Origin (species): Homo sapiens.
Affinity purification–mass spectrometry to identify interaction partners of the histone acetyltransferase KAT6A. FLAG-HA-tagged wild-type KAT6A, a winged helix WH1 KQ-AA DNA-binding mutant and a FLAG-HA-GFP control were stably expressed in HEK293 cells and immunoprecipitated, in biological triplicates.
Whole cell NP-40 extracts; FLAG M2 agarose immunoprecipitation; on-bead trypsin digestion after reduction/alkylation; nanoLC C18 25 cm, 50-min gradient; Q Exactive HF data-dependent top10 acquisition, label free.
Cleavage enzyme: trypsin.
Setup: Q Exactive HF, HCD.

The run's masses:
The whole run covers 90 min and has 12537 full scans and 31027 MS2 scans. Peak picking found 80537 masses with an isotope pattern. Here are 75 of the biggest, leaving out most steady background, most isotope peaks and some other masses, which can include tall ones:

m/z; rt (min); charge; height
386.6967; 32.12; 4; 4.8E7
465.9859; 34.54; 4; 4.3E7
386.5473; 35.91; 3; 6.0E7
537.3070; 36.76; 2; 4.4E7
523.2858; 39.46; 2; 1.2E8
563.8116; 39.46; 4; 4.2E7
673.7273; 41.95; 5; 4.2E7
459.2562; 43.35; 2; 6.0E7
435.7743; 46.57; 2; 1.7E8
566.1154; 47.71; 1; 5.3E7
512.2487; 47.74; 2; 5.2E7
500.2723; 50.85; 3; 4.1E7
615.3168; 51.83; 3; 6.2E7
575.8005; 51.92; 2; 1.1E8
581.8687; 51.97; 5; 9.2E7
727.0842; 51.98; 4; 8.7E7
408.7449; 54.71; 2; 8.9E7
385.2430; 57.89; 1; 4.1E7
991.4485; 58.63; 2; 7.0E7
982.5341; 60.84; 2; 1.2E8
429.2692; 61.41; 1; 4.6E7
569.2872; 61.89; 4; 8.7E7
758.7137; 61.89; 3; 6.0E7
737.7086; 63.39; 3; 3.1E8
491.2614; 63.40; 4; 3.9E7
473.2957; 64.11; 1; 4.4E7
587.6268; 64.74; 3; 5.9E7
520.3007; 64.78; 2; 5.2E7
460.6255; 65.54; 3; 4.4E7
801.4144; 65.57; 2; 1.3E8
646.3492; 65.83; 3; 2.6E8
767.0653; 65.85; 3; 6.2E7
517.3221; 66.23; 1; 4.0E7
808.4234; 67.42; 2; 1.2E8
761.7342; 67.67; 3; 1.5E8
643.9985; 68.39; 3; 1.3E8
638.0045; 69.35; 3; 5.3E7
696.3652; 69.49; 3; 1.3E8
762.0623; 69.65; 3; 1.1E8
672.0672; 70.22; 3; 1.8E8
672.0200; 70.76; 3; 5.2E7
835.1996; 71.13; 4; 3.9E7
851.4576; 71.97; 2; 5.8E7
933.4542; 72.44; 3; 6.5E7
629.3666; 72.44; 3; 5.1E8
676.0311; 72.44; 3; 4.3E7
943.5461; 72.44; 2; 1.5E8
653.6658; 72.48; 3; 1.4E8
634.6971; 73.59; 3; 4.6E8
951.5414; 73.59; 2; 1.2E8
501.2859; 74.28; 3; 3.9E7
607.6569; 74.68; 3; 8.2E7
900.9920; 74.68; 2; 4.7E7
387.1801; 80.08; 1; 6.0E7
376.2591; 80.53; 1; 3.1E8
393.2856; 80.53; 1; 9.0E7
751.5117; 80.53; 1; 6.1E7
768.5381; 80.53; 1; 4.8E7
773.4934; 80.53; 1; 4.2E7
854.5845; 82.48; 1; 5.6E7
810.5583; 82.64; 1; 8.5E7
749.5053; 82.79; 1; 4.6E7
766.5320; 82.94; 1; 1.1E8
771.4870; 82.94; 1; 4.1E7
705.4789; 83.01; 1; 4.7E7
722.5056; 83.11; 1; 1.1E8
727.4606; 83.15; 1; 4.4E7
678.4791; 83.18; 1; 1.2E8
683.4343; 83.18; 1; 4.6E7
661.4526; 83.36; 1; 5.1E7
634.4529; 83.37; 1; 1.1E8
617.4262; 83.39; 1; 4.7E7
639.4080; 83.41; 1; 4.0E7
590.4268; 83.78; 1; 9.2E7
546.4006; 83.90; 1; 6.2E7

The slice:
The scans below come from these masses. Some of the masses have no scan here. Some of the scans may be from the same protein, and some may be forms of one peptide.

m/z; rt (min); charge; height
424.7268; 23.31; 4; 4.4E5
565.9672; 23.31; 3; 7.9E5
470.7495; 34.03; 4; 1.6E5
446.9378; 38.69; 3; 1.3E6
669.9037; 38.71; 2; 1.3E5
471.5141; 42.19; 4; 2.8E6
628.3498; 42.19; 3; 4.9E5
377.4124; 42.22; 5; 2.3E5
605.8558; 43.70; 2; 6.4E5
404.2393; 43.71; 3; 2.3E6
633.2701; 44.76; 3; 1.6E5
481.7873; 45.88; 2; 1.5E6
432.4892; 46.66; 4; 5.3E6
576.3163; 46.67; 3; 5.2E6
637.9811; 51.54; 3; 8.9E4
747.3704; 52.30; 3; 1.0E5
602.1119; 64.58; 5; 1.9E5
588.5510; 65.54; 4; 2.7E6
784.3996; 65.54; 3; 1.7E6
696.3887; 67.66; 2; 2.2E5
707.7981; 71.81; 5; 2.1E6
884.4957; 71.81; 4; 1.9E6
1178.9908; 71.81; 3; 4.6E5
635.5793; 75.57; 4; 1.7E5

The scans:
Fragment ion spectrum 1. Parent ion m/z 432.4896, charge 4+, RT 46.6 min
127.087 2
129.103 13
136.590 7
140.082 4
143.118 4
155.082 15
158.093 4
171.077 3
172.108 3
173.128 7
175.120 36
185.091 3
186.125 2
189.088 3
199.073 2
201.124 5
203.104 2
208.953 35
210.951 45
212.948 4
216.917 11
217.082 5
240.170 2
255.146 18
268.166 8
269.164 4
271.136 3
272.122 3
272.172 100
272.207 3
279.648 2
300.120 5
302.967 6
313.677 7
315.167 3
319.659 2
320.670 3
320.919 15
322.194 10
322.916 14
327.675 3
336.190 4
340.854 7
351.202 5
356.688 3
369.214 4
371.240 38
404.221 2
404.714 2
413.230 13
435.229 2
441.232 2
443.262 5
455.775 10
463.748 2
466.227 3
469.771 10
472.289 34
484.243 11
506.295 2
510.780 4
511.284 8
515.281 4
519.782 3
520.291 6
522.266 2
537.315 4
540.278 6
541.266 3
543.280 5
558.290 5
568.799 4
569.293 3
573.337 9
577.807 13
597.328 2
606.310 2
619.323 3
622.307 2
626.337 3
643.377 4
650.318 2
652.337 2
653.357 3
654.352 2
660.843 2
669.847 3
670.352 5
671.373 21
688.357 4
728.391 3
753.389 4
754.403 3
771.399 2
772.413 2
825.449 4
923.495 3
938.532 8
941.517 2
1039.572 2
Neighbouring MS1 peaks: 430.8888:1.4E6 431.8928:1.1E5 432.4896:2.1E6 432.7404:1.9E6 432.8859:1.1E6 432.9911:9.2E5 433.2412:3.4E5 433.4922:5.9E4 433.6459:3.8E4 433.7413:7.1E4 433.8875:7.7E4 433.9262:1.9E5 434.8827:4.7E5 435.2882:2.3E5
Best hit: KGEKDIPGLTDTTVPR
Confidence in the match: very high
Protein: Small ribosomal subunit protein eS6 (RPS6, P62753)
Peak identities: internal PG-CO (127.087) | y2++ (136.590) | internal PG (155.082) | y1-NH3 (158.093) | internal TV-CO (173.128) | y1 (175.120) | internal TT-H2O (185.091) | b2 (186.125) | internal TD-CO (189.088) | internal TD-H2O (199.073) | internal TV (201.124) | internal TT (203.104) | internal TD (217.082) | y2-NH3 (255.146) | internal IPG (268.166) | b5-NH3++ (271.136) | y2 (272.172) | b5++ (279.648) | b3 (315.167) | b6-NH3++ (327.675) | b6++ (336.190) | internal PGLT (369.214) | y3 (371.240) | b8-H2O++ (404.221) | b8-NH3++ (404.714) | b8++ (413.230) | b4 (443.262) | b9++ (469.771) | y4 (472.289) | internal PGLTD (484.243) | b10-H2O++ (511.284) | y10-H2O++ (519.782) | b10++ (520.291) | b5-H2O (540.278) | b5-NH3 (541.266) | b5 (558.290) | b11-H2O++ (568.799) | b11-NH3++ (569.293) | y5 (573.337) | b11++ (577.807) | b12-H2O++ (619.323) | a6 (643.377) | b6-H2O (653.357) | b6-NH3 (654.352) | b13-H2O++ (669.847) | y6-H2O (670.352) | b6 (671.373) | y6 (688.357) | b14++ (728.391) | b8 (825.449) | b9 (938.532) | b10 (1039.572)

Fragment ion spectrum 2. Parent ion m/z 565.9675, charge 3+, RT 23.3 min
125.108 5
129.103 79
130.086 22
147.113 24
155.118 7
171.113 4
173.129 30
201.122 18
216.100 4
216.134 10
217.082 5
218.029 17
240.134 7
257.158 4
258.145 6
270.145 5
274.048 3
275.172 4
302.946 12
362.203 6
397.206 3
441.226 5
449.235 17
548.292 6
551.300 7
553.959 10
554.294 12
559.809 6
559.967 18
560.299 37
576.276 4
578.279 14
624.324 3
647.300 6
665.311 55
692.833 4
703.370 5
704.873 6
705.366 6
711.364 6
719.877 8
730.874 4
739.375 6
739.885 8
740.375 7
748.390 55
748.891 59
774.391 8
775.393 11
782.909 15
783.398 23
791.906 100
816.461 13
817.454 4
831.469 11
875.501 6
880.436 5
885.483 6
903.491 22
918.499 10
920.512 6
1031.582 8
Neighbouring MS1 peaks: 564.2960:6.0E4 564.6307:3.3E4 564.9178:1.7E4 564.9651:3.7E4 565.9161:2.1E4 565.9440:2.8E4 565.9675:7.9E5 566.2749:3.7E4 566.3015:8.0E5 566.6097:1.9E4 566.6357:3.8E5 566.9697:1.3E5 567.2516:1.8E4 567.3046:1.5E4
Best hit: LSSLRASTSKSESSQK
Confidence in the match: very high
Protein: Small ribosomal subunit protein eS6 (RPS6, P62753)
Peak identities: y1-H2O (129.103) | y1-NH3 (130.086) | y1 (147.113) | a2 (173.129) | b2 (201.122) | internal SQ (216.100) | internal SK (216.134) | internal SE (217.082) | y2-NH3 (258.145) | b3-H2O (270.145) | y2 (275.172) | y3 (362.203) | y7++ (397.206) | y4 (449.235) | b11-NH3++ (551.300) | b11++ (559.809) | prec-H2O+++ (559.967) | y5 (578.279) | y6-H2O (647.300) | y6 (665.311) | y13++ (704.873) | b14++ (711.364) | y14++ (748.390) | y14++ isotope (748.891) | b15++ (775.393) | y15-NH3++ (783.398) | y15++ (791.906) | b8 (816.461) | y8 (880.436) | b9-H2O (885.483) | b9 (903.491) | b10 (1031.582)

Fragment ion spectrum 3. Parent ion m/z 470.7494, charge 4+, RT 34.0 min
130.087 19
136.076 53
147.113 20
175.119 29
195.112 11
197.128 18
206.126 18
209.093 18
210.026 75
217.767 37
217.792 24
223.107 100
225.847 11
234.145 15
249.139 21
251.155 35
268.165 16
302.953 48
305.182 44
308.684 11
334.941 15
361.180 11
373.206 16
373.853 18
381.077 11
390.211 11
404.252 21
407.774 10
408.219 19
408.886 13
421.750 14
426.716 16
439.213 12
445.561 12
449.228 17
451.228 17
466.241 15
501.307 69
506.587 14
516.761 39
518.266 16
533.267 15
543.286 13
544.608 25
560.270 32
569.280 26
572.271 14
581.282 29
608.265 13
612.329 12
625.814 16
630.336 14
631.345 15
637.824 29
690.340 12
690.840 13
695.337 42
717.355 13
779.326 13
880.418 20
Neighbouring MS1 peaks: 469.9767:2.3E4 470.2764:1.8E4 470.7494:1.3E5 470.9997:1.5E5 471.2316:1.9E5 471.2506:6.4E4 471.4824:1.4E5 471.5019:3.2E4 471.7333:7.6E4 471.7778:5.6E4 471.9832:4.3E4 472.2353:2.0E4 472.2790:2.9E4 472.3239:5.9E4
Best hit: RKEESSYKEIEPVASK
Confidence in the match: very high
Protein: Replication factor C subunit 1 (RFC1, P35251)
Peak identities: y1-NH3 (130.087) | Y immonium (136.076) | y1 (147.113) | y2 (234.145) | y5++ (251.155) | internal PVA (268.165) | y3 (305.182) | y4 (404.252) | prec-H2O++++ (466.241) | y5 (501.307) | b4 (543.286) | b9-H2O++ (560.270) | b9++ (569.280) | y6-H2O (612.329) | b10++ (625.814) | y6 (630.336) | b11++ (690.340) | b11++ isotope (690.840) | b6 (717.355) | b7 (880.418)

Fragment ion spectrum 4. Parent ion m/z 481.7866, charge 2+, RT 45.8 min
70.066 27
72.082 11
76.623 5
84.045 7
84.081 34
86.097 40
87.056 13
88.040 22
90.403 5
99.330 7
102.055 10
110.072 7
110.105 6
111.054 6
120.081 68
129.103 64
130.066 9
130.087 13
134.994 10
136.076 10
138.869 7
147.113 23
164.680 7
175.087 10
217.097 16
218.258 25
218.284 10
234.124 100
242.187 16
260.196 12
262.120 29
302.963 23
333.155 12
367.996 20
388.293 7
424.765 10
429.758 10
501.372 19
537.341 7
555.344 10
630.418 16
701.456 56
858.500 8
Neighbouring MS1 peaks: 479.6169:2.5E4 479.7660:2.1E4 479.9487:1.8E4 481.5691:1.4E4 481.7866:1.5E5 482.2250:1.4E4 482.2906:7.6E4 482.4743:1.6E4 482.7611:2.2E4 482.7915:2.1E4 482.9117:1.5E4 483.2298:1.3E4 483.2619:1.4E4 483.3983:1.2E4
Best hit: NFAELKIK
Confidence in the match: very high
Protein: Large ribosomal subunit protein uL30 (RPL7, P18124)
Peak identities: E-H2O immonium (84.045) | K-NH3 immonium (84.081) | L/I immonium (86.097) | a1 (87.056) | E immonium (102.055) | F immonium (120.081) | y1-H2O (129.103) | y1-NH3 (130.087) | y1 (147.113) | a2 (234.124) | y2-H2O (242.187) | y2 (260.196) | b2 (262.120) | b3 (333.155) | y3 (388.293) | y7++ (424.765) | y4 (501.372) | y5 (630.418) | y6 (701.456)

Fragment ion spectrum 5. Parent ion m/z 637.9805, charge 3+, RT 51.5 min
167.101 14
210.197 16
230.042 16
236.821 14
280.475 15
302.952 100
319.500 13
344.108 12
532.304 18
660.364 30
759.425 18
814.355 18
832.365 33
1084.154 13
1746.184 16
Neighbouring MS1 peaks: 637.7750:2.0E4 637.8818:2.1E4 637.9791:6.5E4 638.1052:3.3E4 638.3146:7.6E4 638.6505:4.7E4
Best hit: KDTEAGETFSSVQANLSK
Confidence in the match: low
Protein: Replication factor C subunit 1 (RFC1, P35251), if the peptide is right
Peak identities: y5 (532.304) | y6 (660.364) | y7 (759.425) | b8-H2O (814.355) | b8 (832.365)

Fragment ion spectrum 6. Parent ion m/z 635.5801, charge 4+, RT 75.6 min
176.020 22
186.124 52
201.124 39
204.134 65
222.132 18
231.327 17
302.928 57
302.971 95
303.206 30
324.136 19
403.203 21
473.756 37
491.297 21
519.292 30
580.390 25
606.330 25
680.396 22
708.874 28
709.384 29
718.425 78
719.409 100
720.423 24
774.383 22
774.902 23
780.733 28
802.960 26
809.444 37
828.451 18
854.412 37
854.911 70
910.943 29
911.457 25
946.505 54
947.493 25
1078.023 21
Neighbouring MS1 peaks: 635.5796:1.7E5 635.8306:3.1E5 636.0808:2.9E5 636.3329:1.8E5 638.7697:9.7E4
Best hit: SLGKYGIIC[Carbamidomethyl]MEDLIHEIYTVGK
Confidence in the match: very high
Protein: Large ribosomal subunit protein uL30 (RPL7, P18124)
Peak identities: y2-H2O (186.124) | b2 (201.124) | y2 (204.134) | y3 (303.206) | y8++ (473.756) | b6 (606.330) | y6 (680.396) | y12++ (708.874) | b7 (719.409) | y13++ (774.383) | y7 (809.444) | y14++ (854.412) | y14++ isotope (854.911) | y15++ (910.943) | y8 (946.505)

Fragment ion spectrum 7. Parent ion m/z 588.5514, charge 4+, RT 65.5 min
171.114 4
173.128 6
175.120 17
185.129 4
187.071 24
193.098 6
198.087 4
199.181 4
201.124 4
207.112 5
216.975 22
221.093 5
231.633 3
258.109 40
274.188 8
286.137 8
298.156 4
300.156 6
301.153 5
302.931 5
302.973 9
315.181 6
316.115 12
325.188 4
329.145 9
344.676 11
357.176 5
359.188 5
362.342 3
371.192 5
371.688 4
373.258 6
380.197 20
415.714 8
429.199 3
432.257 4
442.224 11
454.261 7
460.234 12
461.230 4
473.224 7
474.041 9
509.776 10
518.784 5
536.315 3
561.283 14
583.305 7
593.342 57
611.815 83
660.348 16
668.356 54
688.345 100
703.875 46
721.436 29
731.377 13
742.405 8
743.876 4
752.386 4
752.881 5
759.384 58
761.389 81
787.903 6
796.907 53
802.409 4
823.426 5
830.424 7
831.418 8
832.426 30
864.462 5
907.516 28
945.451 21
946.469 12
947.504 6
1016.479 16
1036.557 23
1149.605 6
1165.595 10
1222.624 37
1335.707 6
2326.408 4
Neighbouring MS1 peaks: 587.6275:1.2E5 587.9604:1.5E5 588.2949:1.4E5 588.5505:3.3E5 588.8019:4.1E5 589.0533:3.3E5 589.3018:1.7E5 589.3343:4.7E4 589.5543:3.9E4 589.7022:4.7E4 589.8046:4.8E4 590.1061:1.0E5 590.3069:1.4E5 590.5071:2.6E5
Best hit: RMATEVAADALGEEWKGYVVR
Confidence in the match: very high
Protein: Small ribosomal subunit protein eS6 (RPS6, P62753)
Peak identities: internal VA (171.114) | y1 (175.120) | internal AL (185.129) | internal AD (187.071) | internal GY-CO (193.098) | internal GY (221.093) | internal AAD (258.109) | y2 (274.188) | b5-H2O++ (286.137) | internal EVA (300.156) | internal WK (315.181) | internal GEE (316.115) | internal AADA (329.145) | b6++ (344.676) | internal VAAD (357.176) | b3 (359.188) | b7-H2O++ (371.192) | y3 (373.258) | b7++ (380.197) | b8++ (415.714) | internal LGEE (429.199) | b4-H2O (442.224) | y7++ (454.261) | b4 (460.234) | b9++ (473.224) | y8-H2O++ (509.776) | y8++ (518.784) | y4 (536.315) | y9++ (583.305) | y5 (593.342) | y10++ (611.815) | a6 (660.348) | y11++ (668.356) | b6 (688.345) | y12++ (703.875) | y6 (721.436) | y13-H2O++ (752.386) | y13-NH3++ (752.881) | b7 (759.384) | y13++ (761.389) | y14-H2O++ (787.903) | y14++ (796.907) | y15-H2O++ (823.426) | b8 (830.424) | y15++ (832.426) | y7 (907.516) | b9 (945.451) | b10 (1016.479) | y8 (1036.557) | y9 (1165.595) | y10 (1222.624) | y11 (1335.707)

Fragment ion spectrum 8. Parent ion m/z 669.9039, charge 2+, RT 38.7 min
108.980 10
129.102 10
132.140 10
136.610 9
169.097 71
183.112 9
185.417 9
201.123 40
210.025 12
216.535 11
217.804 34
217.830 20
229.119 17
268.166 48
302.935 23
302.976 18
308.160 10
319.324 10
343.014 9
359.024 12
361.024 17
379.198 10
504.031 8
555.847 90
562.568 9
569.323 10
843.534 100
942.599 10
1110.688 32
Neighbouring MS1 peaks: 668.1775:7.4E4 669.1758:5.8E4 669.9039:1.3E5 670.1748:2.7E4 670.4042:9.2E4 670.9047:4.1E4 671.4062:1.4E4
Best hit: EVPAVPETLKKK
Confidence in the match: high
Protein: Large ribosomal subunit protein uL30 (RPL7, P18124)
Peak identities: y1-H2O (129.102) | internal PA (169.097) | a2 (201.123) | b2 (229.119) | internal VPA (268.166) | b3-H2O (308.160) | b4-H2O (379.198) | y10++ (555.847) | y7 (843.534) | y8 (942.599) | y10 (1110.688)

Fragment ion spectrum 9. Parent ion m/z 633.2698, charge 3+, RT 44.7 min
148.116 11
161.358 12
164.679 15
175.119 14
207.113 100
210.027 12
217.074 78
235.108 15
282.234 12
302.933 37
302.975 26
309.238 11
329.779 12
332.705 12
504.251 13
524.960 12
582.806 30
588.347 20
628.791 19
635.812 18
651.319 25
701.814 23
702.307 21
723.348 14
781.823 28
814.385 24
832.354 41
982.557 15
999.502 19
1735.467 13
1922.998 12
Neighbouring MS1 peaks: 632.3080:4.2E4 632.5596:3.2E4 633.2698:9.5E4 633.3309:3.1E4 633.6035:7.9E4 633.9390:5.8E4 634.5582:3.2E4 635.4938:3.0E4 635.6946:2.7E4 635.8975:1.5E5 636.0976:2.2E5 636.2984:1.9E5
Best hit: SFTC[Carbamidomethyl]DQC[Carbamidomethyl]GKYFSQNR
Confidence in the match: very high
Protein: Zinc finger and BTB domain-containing protein 24 (ZBTB24, O43167)
Peak identities: y1 (175.119) | a2 (207.113) | b2 (235.108) | y4 (504.251) | y5 (651.319) | y11++ (701.814) | y12++ (781.823) | y6 (814.385) | y13++ (832.354) | y8 (999.502)

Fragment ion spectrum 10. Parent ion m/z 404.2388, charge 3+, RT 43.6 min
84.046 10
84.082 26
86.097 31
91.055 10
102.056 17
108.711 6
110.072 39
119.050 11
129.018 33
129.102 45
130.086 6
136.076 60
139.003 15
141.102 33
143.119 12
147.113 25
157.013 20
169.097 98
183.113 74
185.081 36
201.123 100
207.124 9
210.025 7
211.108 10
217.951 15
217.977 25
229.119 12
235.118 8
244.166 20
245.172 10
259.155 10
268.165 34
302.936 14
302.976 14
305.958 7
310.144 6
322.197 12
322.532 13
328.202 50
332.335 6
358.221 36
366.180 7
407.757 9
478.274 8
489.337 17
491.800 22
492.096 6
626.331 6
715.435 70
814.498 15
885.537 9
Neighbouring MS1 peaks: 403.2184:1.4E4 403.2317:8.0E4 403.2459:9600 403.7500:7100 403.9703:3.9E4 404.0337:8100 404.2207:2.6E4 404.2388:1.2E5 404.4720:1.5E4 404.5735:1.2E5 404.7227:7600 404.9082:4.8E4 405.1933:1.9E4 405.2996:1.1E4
Compared with scan 8, this peptide measures about 128.10 Da lighter. Recurring here: that scan's b2. Shifted by that mass, divided by the ion's charge: that scan's y7 to 715.435 (y6 here), y8 to 814.498 (y7 here), y10++ to 491.800 (y9++ here).
Best hit: EVPAVPETLKK
Confidence in the match: very high
Protein: Large ribosomal subunit protein uL30 (RPL7, P18124)
Peak identities: E-H2O immonium (84.046) | K-NH3 immonium (84.082) | L/I immonium (86.097) | a1 (102.056) | y1-H2O (129.102) | y1-NH3 (130.086) | y1 (147.113) | a2 (201.123) | b2-H2O (211.108) | b2 (229.119) | y4++ (245.172) | internal VPA (268.165) | y9+++ (328.202) | y6++ (358.221) | y7++ (407.757) | b5-H2O (478.274) | y4 (489.337) | y9++ (491.800) | y6 (715.435) | y7 (814.498) | y8 (885.537)

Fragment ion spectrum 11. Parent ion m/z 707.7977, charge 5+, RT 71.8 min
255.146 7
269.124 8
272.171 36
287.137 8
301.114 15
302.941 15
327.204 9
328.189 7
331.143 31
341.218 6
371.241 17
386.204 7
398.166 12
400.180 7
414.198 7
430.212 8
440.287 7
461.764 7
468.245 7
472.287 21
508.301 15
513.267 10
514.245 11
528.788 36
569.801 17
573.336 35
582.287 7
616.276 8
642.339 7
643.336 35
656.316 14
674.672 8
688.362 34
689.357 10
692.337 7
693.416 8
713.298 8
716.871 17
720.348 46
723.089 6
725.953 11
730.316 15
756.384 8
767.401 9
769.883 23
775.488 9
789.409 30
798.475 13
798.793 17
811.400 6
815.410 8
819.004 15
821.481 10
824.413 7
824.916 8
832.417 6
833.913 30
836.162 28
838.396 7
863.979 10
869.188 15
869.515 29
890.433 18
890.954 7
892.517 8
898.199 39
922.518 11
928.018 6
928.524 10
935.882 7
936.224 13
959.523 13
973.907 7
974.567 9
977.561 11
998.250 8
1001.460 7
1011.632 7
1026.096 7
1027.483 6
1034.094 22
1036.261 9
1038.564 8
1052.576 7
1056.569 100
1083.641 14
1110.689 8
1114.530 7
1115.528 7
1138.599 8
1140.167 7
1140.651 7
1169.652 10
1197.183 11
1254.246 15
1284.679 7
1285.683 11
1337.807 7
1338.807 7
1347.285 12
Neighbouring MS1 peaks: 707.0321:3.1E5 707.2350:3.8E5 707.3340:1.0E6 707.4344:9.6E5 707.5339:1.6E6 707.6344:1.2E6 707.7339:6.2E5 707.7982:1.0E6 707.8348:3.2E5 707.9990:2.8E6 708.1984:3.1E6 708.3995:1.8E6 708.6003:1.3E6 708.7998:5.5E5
Compared with scan 1, this peptide measures about 1808.02 Da heavier. Recurring here: that scan's y2, y3, y4, y5 and y6.
Best hit: GC[Carbamidomethyl]IVDANLSVLNLVIVKKGEKDIPGLTDTTVPR
Confidence in the match: very high
Protein: Small ribosomal subunit protein eS6 (RPS6, P62753)
Peak identities: y2-NH3 (255.146) | y2 (272.171) | internal DAN (301.114) | internal VLN (327.204) | internal IVD (328.189) | b3 (331.143) | internal LNL (341.218) | y3 (371.241) | y7-H2O++ (386.204) | internal VDAN (400.180) | internal DANL (414.198) | b4 (430.212) | internal VLNL (440.287) | y4 (472.287) | y10++ (528.788) | y5 (573.336) | b6 (616.276) | y6 (688.362) | b7-NH3 (713.298) | b7 (730.316) | y7 (789.409) | y23+++ (836.162) | y16++ (863.979) | y24+++ (869.188) | y24+++ isotope (869.515) | y25+++ (898.199) | y17++ (928.018) | y17++ isotope (928.524) | y26+++ (935.882) | y26+++ isotope (936.224) | y9 (959.523) | y27+++ (973.907) | y18++ (977.561) | y19++ (1034.094) | y10-H2O (1038.564) | y10 (1056.569) | y20++ (1083.641) | y21++ (1140.167) | y11 (1169.652) | y22++ (1197.183) | y12 (1284.679)

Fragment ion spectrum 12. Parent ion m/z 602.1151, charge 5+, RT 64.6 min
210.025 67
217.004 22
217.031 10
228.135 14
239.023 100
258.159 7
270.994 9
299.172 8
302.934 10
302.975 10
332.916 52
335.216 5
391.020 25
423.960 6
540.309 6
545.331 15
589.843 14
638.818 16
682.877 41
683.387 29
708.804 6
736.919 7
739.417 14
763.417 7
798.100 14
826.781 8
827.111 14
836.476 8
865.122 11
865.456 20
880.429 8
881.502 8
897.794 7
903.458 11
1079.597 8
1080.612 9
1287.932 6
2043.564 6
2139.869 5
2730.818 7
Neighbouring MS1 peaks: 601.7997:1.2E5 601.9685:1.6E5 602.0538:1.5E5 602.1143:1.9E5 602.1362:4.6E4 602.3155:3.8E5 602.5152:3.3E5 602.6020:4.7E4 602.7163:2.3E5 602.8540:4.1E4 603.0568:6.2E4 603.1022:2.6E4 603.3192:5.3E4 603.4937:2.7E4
Best hit: NLADDSSENKVENLLWVDKYKPTSLK
Confidence in the match: high
Protein: Replication factor C subunit 1 (RFC1, P35251)
Peak identities: b2 (228.135) | b3 (299.172) | y9++ (540.309) | y5 (545.331) | y10++ (589.843) | y11++ (682.877) | y12++ (739.417) | y21+++ (826.781) | y21+++ isotope (827.111) | y22+++ (865.122) | y22+++ isotope (865.456) | y23+++ (903.458) | y9 (1079.597)

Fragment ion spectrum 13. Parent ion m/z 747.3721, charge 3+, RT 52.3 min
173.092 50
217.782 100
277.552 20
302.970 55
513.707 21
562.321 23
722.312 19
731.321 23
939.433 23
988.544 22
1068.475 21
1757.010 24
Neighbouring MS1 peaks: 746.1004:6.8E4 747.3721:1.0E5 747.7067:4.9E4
Best hit: KDTEAGETFSSVQANLSKAEK
Confidence in the match: low
Protein: Replication factor C subunit 1 (RFC1, P35251), if the peptide is right
Peak identities: b3++ (173.092) | y5 (562.321) | b7 (731.321) | y9 (988.544)

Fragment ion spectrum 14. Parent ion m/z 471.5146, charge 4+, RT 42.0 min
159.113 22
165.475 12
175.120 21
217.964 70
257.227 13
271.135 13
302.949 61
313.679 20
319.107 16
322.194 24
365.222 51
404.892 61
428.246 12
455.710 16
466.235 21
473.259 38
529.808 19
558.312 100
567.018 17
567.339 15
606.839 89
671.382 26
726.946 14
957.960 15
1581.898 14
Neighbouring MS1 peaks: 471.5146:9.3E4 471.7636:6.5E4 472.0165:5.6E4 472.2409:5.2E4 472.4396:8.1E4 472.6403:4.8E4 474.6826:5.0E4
Best hit: KGEKDIPGLTDTTVPRR
Confidence in the match: high
Protein: Small ribosomal subunit protein eS6 (RPS6, P62753)
Peak identities: y1 (175.120) | b5-NH3++ (271.135) | y6++ (365.222) | y11+++ (404.892) | y8++ (473.259) | y9++ (529.808) | y10++ (558.312) | y11++ (606.839) | b6 (671.382)

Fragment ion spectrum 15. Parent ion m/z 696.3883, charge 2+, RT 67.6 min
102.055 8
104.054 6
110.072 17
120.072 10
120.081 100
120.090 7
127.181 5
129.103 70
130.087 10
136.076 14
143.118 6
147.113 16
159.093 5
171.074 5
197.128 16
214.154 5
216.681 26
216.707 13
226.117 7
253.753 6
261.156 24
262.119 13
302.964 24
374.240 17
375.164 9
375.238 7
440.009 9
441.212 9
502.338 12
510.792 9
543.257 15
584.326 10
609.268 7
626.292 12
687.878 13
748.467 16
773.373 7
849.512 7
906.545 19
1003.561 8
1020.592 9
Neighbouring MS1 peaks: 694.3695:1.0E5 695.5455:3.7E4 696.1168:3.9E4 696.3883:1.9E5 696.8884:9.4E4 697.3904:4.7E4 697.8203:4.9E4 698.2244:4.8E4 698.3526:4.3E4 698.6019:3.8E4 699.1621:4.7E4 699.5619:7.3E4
Best hit: [Gln->pyro-Glu]-QIFNGTFVKLNK
Confidence in the match: very high
Protein: Large ribosomal subunit protein uL30 (RPL7, P18124)
Peak identities: F immonium (120.081) | y1-H2O (129.103) | y1-NH3 (130.087) | y1 (147.113) | a2 (197.128) | y2 (261.156) | internal FN (262.119) | y3 (374.240) | internal FVK (375.238) | y4 (502.338) | y9++ (510.792) | b5 (543.257) | y10++ (584.326) | b6-H2O (626.292) | prec-NH3++ (687.878) | y6 (748.467) | b7-H2O (773.373) | y7 (849.512) | y8 (906.545) | y9-NH3 (1003.561) | y9 (1020.592)

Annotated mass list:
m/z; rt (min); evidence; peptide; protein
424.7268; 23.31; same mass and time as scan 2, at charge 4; LSSLRASTSKSESSQK; RPS6
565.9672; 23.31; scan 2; LSSLRASTSKSESSQK; RPS6
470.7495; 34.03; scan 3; RKEESSYKEIEPVASK; RFC1
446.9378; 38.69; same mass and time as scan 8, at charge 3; EVPAVPETLKKK; RPL7
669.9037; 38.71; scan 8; EVPAVPETLKKK; RPL7
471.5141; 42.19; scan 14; KGEKDIPGLTDTTVPRR; RPS6
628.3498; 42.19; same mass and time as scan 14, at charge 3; KGEKDIPGLTDTTVPRR; RPS6
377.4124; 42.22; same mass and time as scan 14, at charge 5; KGEKDIPGLTDTTVPRR; RPS6
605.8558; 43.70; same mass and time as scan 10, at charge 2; EVPAVPETLKK; RPL7
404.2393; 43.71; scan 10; EVPAVPETLKK; RPL7
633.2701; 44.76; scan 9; SFTC[Carbamidomethyl]DQC[Carbamidomethyl]GKYFSQNR; ZBTB24
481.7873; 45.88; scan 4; NFAELKIK; RPL7
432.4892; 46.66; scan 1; KGEKDIPGLTDTTVPR; RPS6
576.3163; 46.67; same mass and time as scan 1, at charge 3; KGEKDIPGLTDTTVPR; RPS6
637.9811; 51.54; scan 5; KDTEAGETFSSVQANLSK (uncertain); RFC1, if the peptide is right
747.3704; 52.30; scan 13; KDTEAGETFSSVQANLSKAEK (uncertain); RFC1, if the peptide is right
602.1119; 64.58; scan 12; NLADDSSENKVENLLWVDKYKPTSLK; RFC1
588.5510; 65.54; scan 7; RMATEVAADALGEEWKGYVVR; RPS6
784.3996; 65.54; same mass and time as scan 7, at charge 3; RMATEVAADALGEEWKGYVVR; RPS6
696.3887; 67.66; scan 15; [Gln->pyro-Glu]-QIFNGTFVKLNK; RPL7
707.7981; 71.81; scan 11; GC[Carbamidomethyl]IVDANLSVLNLVIVKKGEKDIPGLTDTTVPR; RPS6
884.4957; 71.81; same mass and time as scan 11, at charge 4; GC[Carbamidomethyl]IVDANLSVLNLVIVKKGEKDIPGLTDTTVPR; RPS6
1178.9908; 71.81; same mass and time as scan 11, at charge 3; GC[Carbamidomethyl]IVDANLSVLNLVIVKKGEKDIPGLTDTTVPR; RPS6
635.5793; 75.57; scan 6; SLGKYGIIC[Carbamidomethyl]MEDLIHEIYTVGK; RPL7

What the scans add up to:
- Scans 1, 2, 7, 11 and 14: 5 peptides of Small ribosomal subunit protein eS6 (RPS6, P62753). These scans cover residues 31-51, 99-132 and 234-249 of its 249 residues.
- Scans 3 and 12: 2 peptides of Replication factor C subunit 1 (RFC1, P35251). These scans cover residues 324-339 and 571-596 of its 1148 residues. Scans 5 and 13 may belong here too.
- Scans 4, 6, 8, 10 and 15: 5 peptides of Large ribosomal subunit protein uL30 (RPL7, P18124). These scans cover residues 10-21, 24-31, 116-127 and 178-199 of its 248 residues.